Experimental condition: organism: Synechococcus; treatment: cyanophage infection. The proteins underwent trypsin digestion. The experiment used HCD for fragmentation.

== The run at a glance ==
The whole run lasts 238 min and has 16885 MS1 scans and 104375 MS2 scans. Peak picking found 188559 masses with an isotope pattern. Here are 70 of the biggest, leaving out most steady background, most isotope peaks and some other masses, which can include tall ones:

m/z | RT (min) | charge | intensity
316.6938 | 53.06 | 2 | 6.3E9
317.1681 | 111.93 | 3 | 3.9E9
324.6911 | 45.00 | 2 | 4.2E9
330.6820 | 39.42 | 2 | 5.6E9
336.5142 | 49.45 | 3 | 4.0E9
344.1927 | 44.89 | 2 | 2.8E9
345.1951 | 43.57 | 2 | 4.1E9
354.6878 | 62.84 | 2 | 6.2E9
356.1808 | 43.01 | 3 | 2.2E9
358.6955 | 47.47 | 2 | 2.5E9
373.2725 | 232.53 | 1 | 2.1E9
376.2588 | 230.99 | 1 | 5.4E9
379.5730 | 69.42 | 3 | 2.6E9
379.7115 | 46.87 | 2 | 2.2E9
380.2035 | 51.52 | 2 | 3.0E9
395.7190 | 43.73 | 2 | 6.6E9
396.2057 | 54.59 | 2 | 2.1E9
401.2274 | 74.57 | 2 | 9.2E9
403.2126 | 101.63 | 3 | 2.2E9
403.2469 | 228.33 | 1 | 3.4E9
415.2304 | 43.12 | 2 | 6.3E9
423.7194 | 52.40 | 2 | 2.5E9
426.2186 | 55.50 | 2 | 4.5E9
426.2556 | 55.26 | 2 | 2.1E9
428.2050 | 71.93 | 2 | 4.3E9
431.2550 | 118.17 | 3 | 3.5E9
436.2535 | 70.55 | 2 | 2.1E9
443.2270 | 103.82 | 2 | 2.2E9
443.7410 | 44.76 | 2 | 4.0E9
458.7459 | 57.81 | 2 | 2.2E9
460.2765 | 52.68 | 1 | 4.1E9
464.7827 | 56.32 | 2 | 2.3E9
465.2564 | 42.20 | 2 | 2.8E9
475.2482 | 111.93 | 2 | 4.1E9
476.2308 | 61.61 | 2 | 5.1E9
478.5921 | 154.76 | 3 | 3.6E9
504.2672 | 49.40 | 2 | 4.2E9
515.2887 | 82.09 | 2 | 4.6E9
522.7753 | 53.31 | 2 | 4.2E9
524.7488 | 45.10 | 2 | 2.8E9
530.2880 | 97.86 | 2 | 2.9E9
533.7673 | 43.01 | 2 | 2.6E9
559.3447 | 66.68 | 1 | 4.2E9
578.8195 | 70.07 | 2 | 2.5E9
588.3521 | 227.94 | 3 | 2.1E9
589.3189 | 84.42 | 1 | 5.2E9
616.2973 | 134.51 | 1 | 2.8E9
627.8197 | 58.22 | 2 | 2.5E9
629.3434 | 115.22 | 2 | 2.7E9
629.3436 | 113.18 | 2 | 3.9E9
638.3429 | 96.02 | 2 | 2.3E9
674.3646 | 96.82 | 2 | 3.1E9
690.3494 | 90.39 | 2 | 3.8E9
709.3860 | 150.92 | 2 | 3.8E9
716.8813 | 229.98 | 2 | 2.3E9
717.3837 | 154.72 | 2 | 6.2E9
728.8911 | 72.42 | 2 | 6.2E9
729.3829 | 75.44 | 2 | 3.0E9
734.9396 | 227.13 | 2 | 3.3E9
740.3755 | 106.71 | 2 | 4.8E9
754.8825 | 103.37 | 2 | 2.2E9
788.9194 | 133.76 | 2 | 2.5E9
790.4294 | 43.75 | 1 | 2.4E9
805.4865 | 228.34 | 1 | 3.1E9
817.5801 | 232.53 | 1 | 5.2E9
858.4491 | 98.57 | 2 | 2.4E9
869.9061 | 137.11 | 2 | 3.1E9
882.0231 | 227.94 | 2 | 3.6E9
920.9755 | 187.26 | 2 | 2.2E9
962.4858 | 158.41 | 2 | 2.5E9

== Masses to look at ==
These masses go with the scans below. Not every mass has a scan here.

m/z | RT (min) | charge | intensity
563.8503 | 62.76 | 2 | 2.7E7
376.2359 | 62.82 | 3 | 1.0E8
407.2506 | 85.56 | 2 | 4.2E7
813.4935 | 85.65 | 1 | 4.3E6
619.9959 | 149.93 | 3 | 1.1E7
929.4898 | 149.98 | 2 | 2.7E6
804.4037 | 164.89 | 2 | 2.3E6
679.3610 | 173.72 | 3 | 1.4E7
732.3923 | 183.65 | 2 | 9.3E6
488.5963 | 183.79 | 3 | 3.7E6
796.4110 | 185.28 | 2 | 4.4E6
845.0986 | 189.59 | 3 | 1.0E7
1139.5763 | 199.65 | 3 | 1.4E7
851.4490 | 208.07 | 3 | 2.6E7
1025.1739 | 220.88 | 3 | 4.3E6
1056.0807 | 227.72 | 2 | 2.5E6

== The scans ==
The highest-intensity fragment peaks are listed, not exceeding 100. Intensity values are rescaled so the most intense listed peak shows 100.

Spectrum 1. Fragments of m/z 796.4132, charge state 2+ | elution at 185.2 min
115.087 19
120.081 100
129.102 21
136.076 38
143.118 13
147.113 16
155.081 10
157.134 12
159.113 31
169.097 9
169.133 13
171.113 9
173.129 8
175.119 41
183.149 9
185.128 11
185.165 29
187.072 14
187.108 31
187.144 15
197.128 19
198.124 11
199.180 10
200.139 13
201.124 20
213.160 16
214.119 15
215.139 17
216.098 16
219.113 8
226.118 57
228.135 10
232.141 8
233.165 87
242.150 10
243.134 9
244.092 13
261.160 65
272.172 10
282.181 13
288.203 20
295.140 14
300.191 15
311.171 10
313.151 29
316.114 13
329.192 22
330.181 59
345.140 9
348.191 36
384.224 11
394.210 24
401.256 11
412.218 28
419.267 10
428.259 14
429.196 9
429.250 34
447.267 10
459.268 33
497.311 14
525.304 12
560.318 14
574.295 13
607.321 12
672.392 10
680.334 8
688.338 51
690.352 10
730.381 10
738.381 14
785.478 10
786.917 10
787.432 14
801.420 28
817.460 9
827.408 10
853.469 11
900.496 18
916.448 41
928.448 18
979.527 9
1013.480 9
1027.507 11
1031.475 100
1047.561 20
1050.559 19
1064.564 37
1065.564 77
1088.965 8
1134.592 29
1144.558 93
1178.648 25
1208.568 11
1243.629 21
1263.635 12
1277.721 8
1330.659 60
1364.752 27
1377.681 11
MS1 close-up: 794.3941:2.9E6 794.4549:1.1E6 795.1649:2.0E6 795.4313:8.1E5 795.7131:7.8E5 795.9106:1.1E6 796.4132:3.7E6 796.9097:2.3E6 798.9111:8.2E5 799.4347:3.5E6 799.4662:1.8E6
Ranking:
1. ITNESFDLMLVGPR (confidence 99%)
Labelled peaks: y1 at 175.119, y2 at 272.172, y3 at 329.192, y4 at 428.259, y6 at 672.392, y7 at 785.478, y8 at 900.496, y9 at 1047.561, y10 at 1134.592, y12 at 1377.681, b2 at 215.139, b11 at 1263.635, y12-H2O++ at 680.334, b2-H2O at 197.128, b3-H2O at 311.171, a2 at 187.144, immonium F at 120.081

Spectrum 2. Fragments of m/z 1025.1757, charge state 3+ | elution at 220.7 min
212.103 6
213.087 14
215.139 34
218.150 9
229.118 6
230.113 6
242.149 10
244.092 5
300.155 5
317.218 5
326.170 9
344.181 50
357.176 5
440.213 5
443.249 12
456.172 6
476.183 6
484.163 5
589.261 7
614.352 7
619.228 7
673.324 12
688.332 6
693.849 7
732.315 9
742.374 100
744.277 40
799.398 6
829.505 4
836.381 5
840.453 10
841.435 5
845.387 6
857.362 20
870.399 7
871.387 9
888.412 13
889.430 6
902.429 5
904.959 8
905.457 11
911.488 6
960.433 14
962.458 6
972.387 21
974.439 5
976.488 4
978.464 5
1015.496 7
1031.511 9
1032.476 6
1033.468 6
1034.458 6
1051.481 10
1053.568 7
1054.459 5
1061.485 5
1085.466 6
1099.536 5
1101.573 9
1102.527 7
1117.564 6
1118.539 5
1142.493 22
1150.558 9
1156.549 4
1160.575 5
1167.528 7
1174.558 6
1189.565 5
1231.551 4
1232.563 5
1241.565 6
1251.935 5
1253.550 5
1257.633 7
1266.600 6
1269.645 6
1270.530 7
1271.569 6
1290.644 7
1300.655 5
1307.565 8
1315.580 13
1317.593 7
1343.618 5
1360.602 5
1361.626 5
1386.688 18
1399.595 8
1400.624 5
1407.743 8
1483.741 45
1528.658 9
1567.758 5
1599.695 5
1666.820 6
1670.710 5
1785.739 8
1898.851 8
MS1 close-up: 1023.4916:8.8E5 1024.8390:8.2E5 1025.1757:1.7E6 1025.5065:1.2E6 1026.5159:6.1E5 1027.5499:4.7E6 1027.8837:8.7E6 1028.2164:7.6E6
Ranking:
1. TMNEIVEAYVNPDLPPEEWDTAQLVAK isolated at M+1 (confidence 85%)
2. TMNEIVEAYVN[Deamidated]PDLPPEEWDTAQLVAK (confidence 5%)
Deamidation and a 13C precursor both add about 1 Da.
Labelled peaks (top candidate): y2 at 218.150, y3 at 317.218, y12 at 1386.688, y12++ at 693.849, y13 at 1483.741, y13++ at 742.374, y16++ at 904.959, b4 at 476.183, b5 at 589.261, b6 at 688.332, b8 at 888.412, b9 at 1051.481, y23-NH3++ at 1290.644, b8-H2O at 870.399, b8-NH3 at 871.387, b9-H2O at 1033.468, b9-NH3 at 1034.458, b12-H2O at 1343.618, int(VEA) at 300.155, int(PDL) at 326.170, int(NEI) at 357.176, int(NPDL) at 440.213, y16++ iso1 at 905.457

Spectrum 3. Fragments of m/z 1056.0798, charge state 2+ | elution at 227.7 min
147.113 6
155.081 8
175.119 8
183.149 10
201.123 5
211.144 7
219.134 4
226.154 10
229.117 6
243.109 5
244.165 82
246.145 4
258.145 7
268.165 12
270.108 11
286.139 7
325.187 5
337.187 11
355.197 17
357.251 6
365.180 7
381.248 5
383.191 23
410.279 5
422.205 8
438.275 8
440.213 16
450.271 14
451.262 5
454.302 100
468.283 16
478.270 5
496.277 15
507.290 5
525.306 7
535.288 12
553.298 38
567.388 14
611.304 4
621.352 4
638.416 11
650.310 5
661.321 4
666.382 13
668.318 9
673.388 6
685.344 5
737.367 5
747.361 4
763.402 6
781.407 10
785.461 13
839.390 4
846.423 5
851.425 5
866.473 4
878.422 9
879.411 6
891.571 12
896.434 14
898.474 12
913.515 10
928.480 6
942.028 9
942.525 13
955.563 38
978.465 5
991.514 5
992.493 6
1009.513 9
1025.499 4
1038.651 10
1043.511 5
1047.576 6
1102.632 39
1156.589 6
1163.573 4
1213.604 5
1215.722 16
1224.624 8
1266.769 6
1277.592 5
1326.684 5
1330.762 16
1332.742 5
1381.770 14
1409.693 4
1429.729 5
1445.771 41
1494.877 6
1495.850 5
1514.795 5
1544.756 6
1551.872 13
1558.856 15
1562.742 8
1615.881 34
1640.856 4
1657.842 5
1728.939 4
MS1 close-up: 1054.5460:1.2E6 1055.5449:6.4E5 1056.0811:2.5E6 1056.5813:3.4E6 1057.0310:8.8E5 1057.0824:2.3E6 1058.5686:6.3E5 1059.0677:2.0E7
Ranking:
1. IDGPLGLDDLFGLM[Oxidation]ALPLPK (confidence 99%)
Labelled peaks: y1 at 147.113, y2 at 244.165, y3 at 357.251, y4 at 454.302, y5 at 567.388, y6 at 638.416, y7 at 785.461, y9 at 955.563, y10 at 1102.632, y11 at 1215.722, y12 at 1330.762, y13 at 1445.771, y14 at 1558.856, y15 at 1615.881, y16 at 1728.939, y17++ at 913.515, y18++ at 942.028, b2 at 229.117, b3 at 286.139, b4 at 383.191, b5 at 496.277, b6 at 553.298, b7 at 666.382, b8 at 781.407, b9 at 896.434, b10 at 1009.513, b11 at 1156.589, b12 at 1213.604, b13 at 1326.684, b15 at 1544.756, b16 at 1657.842, y2-H2O at 226.154, y9-CH4SO at 891.571, y13-CH4SO at 1381.770, y15-CH4SO at 1551.872, b4-H2O at 365.180, b5-H2O at 478.270, b6-H2O at 535.288, b8-H2O at 763.402, b9-H2O at 878.422, b10-H2O at 991.514, a2 at 201.123, a3 at 258.145, a4 at 355.197, a5 at 468.283, a6 at 525.306, prec-NH3++ at 1047.576, int(GP) at 155.081, int(PL-CO) at 183.149, int(PL) at 211.144, int(GPL) at 268.165, int(DGP) at 270.108, int(GPLG) at 325.187, int(PLGL) at 381.248, int(PLGLDD) at 611.304, y18++ iso1 at 942.525

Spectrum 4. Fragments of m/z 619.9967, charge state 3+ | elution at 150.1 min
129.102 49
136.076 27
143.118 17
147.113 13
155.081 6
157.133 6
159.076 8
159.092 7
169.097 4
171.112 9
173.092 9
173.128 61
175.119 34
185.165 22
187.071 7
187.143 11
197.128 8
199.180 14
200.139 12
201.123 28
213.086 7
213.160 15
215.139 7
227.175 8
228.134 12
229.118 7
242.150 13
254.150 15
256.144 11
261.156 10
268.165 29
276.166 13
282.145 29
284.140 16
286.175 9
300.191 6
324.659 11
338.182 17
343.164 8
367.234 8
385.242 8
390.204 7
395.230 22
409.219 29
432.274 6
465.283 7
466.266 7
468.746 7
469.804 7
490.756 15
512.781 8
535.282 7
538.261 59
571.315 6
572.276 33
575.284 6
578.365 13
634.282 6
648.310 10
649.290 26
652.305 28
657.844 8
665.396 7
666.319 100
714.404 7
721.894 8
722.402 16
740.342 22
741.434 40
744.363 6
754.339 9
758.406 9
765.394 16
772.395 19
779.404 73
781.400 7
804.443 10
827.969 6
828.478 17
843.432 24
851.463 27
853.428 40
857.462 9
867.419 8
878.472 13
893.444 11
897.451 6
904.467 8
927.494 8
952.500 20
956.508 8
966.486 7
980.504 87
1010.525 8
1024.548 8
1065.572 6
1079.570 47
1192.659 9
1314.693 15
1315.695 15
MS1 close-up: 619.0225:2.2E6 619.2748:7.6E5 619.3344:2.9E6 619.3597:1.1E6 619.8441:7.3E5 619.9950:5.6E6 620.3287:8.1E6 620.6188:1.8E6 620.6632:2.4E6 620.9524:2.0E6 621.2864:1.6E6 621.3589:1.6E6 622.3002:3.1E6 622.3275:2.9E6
Ranking:
1. ILTHLSGEEVLQEAYR (confidence 99%)
Labelled peaks: y1 at 175.119, y2 at 338.182, y3 at 409.219, y4 at 538.261, y5 at 666.319, y6 at 779.404, y6++ at 390.204, y7 at 878.472, b2 at 227.175, b4 at 465.283, b5 at 578.365, b6 at 665.396, b8 at 851.463, b9 at 980.504, b9++ at 490.756, b10 at 1079.570, b11 at 1192.659, y5-H2O at 648.310, y5-NH3 at 649.290, y5-H2O++ at 324.659, a2 at 199.180, immonium Y at 136.076

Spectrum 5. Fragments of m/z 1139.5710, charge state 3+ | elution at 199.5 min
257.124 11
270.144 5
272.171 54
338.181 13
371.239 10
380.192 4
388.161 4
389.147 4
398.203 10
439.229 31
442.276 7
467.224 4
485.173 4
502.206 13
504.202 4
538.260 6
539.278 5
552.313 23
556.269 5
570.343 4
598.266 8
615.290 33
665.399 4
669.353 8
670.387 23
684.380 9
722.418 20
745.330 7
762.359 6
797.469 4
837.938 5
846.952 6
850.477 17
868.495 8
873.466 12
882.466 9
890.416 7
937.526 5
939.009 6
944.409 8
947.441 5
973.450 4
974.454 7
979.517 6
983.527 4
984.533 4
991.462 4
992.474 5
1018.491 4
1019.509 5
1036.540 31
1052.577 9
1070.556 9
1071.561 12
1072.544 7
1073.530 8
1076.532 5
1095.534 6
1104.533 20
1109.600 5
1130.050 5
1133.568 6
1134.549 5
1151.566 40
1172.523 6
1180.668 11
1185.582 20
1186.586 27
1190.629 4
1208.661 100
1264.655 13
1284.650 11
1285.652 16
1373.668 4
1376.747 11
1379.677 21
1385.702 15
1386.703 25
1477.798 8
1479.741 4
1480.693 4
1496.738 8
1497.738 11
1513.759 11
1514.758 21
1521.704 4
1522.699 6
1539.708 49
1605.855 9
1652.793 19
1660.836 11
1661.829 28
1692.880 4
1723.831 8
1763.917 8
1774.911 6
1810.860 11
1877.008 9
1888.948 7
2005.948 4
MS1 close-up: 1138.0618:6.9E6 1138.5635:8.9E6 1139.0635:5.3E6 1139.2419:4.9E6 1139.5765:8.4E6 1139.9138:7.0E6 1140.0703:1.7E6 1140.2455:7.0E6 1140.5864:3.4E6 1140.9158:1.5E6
Ranking:
1. TGIELRPGLDGVPATQSAIC[Carbamidomethyl]DIDGEQGLLTYR isolated at M+1 (confidence 99%)
Labelled peaks: y2 at 338.181, y3 at 439.229, y4 at 552.313, y5 at 665.399, y6 at 722.418, y7 at 850.477, y8 at 979.517, y9 at 1036.540, y10 at 1151.566, y11 at 1264.655, y12 at 1379.677, y13 at 1539.708, y14 at 1652.793, y15 at 1723.831, y16 at 1810.860, y20++ at 1104.533, y26++ at 1373.668, b6 at 670.387, b10 at 1052.577, b11 at 1109.600, b12 at 1208.661, b14 at 1376.747, b15 at 1477.798, b16 at 1605.855, b17 at 1692.880, b17++ at 846.952, b18 at 1763.917, b18++ at 882.466, b19 at 1877.008, b19++ at 939.009, b21++ at 1076.532, y9-NH3 at 1019.509, y10-NH3 at 1134.549, y13-H2O at 1521.704, y20-H2O++ at 1095.534, b17-H2O++ at 837.938, b18-H2O++ at 873.466, a12 at 1180.668, prec-NH3+++ at 1133.568, int(PAT) at 270.144, int(IC[Carbamidomethyl]D) at 389.147, int(PATQ) at 398.203, int(PGLDGV) at 539.278, int(PATQSA) at 556.269, y13-H2O iso1 at 1522.699

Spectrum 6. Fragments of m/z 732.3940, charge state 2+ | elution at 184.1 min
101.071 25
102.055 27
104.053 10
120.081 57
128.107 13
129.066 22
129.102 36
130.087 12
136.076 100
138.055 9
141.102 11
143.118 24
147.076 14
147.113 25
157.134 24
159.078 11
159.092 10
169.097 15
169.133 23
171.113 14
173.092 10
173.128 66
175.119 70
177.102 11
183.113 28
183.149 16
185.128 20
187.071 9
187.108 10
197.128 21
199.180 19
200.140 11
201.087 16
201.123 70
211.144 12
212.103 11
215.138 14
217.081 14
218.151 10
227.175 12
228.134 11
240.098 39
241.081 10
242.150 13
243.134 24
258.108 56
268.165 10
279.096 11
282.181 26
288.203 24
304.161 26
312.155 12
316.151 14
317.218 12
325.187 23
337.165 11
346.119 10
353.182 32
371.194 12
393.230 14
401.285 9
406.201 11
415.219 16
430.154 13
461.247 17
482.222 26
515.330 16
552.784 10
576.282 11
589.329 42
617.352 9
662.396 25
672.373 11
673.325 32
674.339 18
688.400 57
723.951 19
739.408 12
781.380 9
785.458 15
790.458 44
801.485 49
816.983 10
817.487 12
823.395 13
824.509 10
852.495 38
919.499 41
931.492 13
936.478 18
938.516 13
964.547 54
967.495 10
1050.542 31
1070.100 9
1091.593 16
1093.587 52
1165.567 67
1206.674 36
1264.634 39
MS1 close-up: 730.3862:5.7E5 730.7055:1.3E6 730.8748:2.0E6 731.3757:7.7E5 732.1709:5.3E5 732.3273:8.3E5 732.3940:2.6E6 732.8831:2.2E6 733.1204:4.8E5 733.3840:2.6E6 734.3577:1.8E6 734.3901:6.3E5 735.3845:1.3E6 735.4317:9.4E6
Ranking:
1. EQIEYLVTEAIR (confidence 99%)
Labelled peaks: y1 at 175.119, y2 at 288.203, y5 at 589.329, y6 at 688.400, y7 at 801.485, y8 at 964.547, y9 at 1093.587, y10 at 1206.674, b2 at 258.108, b3 at 371.194, b2-H2O at 240.098, b2-NH3 at 241.081, b3-H2O at 353.182, b4-H2O at 482.222, a1 at 102.055, int(IEY) at 406.201, immonium Q at 101.071, immonium Y at 136.076
Apparently also in the isolation window: VTVDMEQFNLLR, 2+, precursor 732.88. Ions: b2 at 201.123, y3 at 401.285, b4 at 415.219, y4 at 515.330, y5 at 662.396, y6 at 790.458, y7 at 919.499, y8 at 1050.542, y9 at 1165.567, y10 at 1264.634

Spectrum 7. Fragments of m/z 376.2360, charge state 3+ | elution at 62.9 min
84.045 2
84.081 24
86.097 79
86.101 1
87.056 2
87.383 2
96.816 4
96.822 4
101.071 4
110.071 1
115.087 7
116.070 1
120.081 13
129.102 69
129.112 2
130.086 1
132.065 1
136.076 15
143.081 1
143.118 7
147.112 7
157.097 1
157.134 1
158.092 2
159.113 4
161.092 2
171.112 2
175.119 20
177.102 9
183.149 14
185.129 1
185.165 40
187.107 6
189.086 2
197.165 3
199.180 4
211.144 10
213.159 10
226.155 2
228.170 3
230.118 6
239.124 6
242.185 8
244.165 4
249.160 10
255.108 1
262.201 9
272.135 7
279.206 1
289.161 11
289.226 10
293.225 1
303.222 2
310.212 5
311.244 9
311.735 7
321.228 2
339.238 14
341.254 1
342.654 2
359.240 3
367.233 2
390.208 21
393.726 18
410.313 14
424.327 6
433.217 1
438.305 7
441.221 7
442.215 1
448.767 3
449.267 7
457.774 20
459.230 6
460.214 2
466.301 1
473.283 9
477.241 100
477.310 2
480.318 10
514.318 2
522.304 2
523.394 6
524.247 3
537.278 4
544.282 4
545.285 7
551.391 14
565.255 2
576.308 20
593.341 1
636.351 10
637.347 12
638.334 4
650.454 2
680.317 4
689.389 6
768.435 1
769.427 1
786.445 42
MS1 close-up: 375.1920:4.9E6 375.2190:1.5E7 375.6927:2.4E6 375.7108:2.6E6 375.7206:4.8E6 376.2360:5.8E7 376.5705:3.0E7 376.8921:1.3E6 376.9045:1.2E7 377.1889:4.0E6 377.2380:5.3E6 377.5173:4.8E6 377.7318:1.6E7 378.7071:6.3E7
Ranking:
1. VIKPLVSTNR (confidence 99%)
Labelled peaks: y1 at 175.119, y2 at 289.161, y3 at 390.208, y4 at 477.241, y4++ at 239.124, y5 at 576.308, y6 at 689.389, y7 at 786.445, y7++ at 393.726, y8++ at 457.774, y9++ at 514.318, b2 at 213.159, b3 at 341.254, b4 at 438.305, b5 at 551.391, b6 at 650.454, y1-NH3 at 158.092, y2-NH3 at 272.135, y4-H2O at 459.230, y4-NH3 at 460.214, y4-H2O++ at 230.118, y7-H2O at 768.435, y8-H2O++ at 448.767, b4-NH3++ at 211.144, a2 at 185.165, a4 at 410.313, a5 at 523.394, int(VS-CO) at 159.113, int(ST-CO) at 161.092, int(VS) at 187.107, int(ST) at 189.086, int(KP) at 226.155, int(IK) at 242.185, int(PLV) at 310.212, int(IKP) at 339.238, immonium K-NH3 at 84.081, immonium L/I at 86.097, immonium N at 87.056, immonium R at 129.112

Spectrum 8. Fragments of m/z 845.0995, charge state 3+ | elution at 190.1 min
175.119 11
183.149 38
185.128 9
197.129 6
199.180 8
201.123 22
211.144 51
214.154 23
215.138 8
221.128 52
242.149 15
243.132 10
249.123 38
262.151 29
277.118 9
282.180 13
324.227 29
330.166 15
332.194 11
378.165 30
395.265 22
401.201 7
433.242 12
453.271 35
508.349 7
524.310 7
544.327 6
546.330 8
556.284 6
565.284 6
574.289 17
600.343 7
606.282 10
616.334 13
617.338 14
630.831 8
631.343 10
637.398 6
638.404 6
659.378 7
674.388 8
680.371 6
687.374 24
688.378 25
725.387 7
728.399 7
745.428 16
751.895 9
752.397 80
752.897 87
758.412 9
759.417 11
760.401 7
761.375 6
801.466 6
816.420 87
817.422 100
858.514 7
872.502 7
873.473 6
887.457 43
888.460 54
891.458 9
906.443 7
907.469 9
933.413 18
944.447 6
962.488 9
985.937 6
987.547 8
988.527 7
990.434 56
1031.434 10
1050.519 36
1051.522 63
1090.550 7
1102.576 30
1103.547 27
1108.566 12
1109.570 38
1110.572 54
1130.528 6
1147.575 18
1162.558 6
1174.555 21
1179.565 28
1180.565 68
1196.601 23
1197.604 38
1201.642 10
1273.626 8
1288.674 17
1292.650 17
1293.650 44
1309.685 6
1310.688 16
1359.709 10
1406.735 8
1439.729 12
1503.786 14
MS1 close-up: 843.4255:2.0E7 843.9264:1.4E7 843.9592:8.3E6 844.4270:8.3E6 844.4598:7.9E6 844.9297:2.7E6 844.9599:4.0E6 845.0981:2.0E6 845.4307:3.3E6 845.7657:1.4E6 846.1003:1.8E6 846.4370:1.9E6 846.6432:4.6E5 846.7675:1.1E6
Ranking:
1. [Carbamidomethyl]-ALTTGVQYAQGLVALGGDDEQLEK (confidence 30%)
2. another sequence or form (confidence 70%)
Labelled peaks: y6 at 761.375, y8 at 933.413, y9 at 990.434, y11 at 1174.555, y12 at 1273.626, b2 at 242.149, b6 at 600.343, b7 at 728.399, b8 at 891.458, b9 at 962.488, b10 at 1090.550, b11 at 1147.575, b13 at 1359.709, b11-NH3 at 1130.528, a2 at 214.154

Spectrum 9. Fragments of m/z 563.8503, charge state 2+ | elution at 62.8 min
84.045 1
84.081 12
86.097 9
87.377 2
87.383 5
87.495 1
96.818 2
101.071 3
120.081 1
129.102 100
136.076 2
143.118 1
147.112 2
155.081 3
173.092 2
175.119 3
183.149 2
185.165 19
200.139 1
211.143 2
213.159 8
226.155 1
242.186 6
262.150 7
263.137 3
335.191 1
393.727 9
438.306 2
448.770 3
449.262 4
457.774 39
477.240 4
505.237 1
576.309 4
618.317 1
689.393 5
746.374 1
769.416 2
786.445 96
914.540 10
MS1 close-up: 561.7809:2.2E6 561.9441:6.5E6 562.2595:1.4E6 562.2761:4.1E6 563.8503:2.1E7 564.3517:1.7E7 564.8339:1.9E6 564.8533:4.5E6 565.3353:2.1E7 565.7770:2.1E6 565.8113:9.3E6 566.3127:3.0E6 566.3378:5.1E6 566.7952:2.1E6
Same neutral mass as scan 7, at another charge and at about the same time. Shared peaks include that scan's b4, y1, y4, y5, y6, y7, y7++ and y8++.
Ranking:
1. VIKPLVSTNR (confidence 99%)
Labelled peaks: y1 at 175.119, y4 at 477.240, y5 at 576.309, y6 at 689.393, y7 at 786.445, y7++ at 393.727, y8 at 914.540, y8++ at 457.774, b2 at 213.159, b4 at 438.306, y7-NH3 at 769.416, y8-H2O++ at 448.770, y8-NH3++ at 449.262, a2 at 185.165, int(PL-CO) at 183.149, int(PL) at 211.143, int(KP) at 226.155, int(IK) at 242.186, immonium K-NH3 at 84.081, immonium L/I at 86.097

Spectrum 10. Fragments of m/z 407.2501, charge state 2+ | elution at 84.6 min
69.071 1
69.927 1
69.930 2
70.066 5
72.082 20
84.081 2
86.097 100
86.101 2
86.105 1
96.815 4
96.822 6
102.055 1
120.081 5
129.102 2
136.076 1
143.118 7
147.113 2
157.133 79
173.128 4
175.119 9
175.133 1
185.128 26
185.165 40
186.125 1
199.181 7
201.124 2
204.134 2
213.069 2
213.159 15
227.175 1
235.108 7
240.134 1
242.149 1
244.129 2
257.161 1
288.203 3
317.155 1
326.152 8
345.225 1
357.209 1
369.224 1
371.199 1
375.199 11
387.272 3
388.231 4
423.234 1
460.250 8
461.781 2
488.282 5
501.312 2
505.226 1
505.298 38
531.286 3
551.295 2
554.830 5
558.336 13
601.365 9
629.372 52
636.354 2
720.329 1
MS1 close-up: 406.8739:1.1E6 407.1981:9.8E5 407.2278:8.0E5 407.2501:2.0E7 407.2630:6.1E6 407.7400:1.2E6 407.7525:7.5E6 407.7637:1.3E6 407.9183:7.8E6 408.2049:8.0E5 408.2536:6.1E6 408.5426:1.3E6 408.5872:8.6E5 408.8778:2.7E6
Ranking:
1. AIAGLNVR (confidence 95%)
Labelled peaks: y1 at 175.119, y3 at 388.231, y4 at 501.312, y5 at 558.336, y6 at 629.372, b2 at 185.128, y2-NH3 at 257.161, y3-NH3 at 371.199, a2 at 157.133, int(IAG) at 242.149, immonium V at 72.082, immonium L/I at 86.097

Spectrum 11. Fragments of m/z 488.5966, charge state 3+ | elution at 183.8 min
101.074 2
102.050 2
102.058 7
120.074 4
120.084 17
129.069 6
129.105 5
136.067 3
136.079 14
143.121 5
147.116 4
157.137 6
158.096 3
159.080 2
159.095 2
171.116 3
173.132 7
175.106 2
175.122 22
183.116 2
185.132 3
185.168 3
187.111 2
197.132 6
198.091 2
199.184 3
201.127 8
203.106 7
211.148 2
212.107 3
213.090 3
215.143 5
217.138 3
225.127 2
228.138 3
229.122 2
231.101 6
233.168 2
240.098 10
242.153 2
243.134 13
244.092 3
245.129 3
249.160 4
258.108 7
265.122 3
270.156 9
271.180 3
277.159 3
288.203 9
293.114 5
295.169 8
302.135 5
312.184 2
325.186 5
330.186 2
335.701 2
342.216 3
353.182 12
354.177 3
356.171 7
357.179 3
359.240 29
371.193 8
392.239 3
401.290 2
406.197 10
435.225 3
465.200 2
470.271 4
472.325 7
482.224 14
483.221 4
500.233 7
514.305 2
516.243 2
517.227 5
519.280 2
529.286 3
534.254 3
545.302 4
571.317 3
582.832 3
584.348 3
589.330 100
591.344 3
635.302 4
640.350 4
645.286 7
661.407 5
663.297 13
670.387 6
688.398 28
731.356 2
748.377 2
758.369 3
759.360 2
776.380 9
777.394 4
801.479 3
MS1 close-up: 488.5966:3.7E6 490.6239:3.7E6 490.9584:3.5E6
The same neutral mass as scan 6, at another charge and at about the same time. Recurring here: that scan's b2, b3, y2, y5, y6 and y7.
Ranking:
1. EQIEYLVTEAIR (confidence 99%)
Labelled peaks: y2 at 288.203, y3 at 359.240, y5 at 589.330, y5++ at 295.169, y6 at 688.398, y7 at 801.479, b2 at 258.108, b3 at 371.193, b4 at 500.233, b5 at 663.297, b6 at 776.380, y2-NH3 at 271.180, y3-NH3 at 342.216, y4-H2O at 470.271, y5-H2O at 571.317, y6-H2O at 670.387, y6-H2O++ at 335.701, y7-H2O++ at 392.239, b2-H2O at 240.098, b3-H2O at 353.182, b4-H2O at 482.224, b5-H2O at 645.286, b6-H2O at 758.369, b6-NH3 at 759.360, a5 at 635.302, int(IE) at 243.134, int(EY) at 293.114, int(TEA) at 302.135, int(IEY) at 406.197, int(IEYL) at 519.280, int(QIEY) at 534.254

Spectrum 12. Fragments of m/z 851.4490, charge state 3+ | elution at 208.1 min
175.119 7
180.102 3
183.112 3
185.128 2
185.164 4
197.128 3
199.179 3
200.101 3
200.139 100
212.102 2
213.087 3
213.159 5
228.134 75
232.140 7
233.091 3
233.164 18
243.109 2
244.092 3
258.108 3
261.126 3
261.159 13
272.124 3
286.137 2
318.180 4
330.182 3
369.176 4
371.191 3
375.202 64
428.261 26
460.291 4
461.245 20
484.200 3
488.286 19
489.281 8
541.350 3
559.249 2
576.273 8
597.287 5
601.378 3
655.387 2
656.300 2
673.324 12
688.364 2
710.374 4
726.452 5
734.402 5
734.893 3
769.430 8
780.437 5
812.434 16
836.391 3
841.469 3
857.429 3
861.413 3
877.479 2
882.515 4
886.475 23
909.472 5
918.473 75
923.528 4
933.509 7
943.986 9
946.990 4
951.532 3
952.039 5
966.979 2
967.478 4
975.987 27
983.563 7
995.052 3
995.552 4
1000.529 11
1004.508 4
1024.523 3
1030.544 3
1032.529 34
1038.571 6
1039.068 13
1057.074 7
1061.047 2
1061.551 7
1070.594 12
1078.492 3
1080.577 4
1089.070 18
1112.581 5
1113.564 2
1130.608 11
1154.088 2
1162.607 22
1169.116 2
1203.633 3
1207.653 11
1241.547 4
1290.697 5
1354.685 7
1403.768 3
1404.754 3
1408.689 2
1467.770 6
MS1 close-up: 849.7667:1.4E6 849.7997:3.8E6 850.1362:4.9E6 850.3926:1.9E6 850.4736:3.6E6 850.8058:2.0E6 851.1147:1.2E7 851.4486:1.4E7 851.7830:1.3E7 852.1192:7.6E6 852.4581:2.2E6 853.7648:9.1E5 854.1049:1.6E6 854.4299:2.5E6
Ranking: no peptide assigned

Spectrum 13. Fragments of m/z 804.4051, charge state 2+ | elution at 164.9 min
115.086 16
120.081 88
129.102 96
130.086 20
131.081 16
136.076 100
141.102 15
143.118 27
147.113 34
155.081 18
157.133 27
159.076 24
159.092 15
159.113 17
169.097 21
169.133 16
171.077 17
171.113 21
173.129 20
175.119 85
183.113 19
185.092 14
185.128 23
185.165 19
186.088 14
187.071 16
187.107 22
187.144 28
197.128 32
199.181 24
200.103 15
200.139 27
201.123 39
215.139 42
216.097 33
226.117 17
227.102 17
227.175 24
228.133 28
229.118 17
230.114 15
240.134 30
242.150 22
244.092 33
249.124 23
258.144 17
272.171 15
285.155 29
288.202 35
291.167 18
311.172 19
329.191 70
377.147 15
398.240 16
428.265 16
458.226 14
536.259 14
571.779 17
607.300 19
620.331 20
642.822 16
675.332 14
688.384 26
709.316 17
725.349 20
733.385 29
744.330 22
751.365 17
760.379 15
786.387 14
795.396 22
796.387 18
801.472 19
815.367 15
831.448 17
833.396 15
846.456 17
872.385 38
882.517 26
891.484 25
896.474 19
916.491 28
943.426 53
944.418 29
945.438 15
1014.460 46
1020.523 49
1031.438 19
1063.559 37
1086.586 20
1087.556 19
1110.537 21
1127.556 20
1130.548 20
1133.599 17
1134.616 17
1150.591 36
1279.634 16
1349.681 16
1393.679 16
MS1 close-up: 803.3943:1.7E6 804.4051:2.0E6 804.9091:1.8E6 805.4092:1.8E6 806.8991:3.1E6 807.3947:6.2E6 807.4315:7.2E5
Against scan 1, this peptide measures about 15.98 Da heavier. The peaks in common include that scan's b2, y1, y2, y3 and y4. Moved by the same mass: that scan's b11 to 1279.634, y6 to 688.384, y7 to 801.472, y8 to 916.491, y9 to 1063.559.
Ranking:
1. ITNESFDLM[Oxidation]LVGPR (confidence 99%)
Labelled peaks: y1 at 175.119, y2 at 272.171, y3 at 329.191, y4 at 428.265, y6 at 688.384, y7 at 801.472, y8 at 916.491, y9 at 1063.559, y10 at 1150.591, y12 at 1393.679, b2 at 215.139, b4 at 458.226, b11 at 1279.634, b2-H2O at 197.128, b3-H2O at 311.172, a2 at 187.144, prec-H2O++ at 795.396, immonium F at 120.081

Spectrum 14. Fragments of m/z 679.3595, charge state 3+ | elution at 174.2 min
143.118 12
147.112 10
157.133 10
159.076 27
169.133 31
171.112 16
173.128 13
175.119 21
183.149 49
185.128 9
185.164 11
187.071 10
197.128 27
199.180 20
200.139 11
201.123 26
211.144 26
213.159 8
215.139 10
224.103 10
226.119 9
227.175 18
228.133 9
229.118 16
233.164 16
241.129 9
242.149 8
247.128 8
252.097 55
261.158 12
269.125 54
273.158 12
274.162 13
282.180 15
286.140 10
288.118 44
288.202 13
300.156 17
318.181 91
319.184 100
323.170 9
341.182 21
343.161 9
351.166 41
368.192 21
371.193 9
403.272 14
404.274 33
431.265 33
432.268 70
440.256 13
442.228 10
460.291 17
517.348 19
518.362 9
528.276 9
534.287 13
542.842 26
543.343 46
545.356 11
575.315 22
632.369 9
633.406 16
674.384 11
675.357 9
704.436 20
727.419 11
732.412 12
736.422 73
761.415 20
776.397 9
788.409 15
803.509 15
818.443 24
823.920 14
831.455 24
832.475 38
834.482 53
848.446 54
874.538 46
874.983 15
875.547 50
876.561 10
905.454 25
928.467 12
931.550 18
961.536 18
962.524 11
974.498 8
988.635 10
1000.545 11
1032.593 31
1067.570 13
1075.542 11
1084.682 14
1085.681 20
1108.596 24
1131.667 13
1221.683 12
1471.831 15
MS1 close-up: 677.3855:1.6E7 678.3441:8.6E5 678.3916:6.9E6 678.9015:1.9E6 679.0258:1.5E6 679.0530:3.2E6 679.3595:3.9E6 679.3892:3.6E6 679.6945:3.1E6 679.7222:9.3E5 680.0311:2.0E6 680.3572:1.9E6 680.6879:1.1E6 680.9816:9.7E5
Ranking:
1. TGEIGDGK[Carbamidomethyl]IFISSVDSVVR (confidence 70%)
2. another sequence or form (confidence 30%)
Labelled peaks: y1 at 175.119, y4 at 460.291, y5 at 575.315, y6 at 674.384, y7 at 761.415, y8 at 848.446, y9 at 961.536, y10 at 1108.596, y11 at 1221.683, y13++ at 732.412, y15++ at 818.443, y16++ at 874.983, b2 at 159.076, b3 at 288.118, b9 at 928.467, b10 at 1075.542

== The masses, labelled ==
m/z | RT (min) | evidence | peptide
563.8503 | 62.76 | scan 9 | VIKPLVSTNR
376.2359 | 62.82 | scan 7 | VIKPLVSTNR
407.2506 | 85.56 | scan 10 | AIAGLNVR
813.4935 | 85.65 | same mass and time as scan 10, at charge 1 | AIAGLNVR
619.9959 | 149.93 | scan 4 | ILTHLSGEEVLQEAYR
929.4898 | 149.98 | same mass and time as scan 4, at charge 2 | ILTHLSGEEVLQEAYR
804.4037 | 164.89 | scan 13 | ITNESFDLM[Oxidation]LVGPR
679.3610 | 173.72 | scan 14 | TGEIGDGK[Carbamidomethyl]IFISSVDSVVR (uncertain)
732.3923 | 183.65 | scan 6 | EQIEYLVTEAIR
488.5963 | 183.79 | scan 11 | EQIEYLVTEAIR
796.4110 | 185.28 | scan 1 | ITNESFDLMLVGPR
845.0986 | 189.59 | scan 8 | [Carbamidomethyl]-ALTTGVQYAQGLVALGGDDEQLEK (only a guess)
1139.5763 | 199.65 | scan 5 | TGIELRPGLDGVPATQSAIC[Carbamidomethyl]DIDGEQGLLTYR isolated at M+1
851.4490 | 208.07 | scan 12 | unknown
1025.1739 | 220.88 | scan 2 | TMNEIVEAYVNPDLPPEEWDTAQLVAK isolated at M+1
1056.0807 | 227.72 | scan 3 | IDGPLGLDDLFGLM[Oxidation]ALPLPK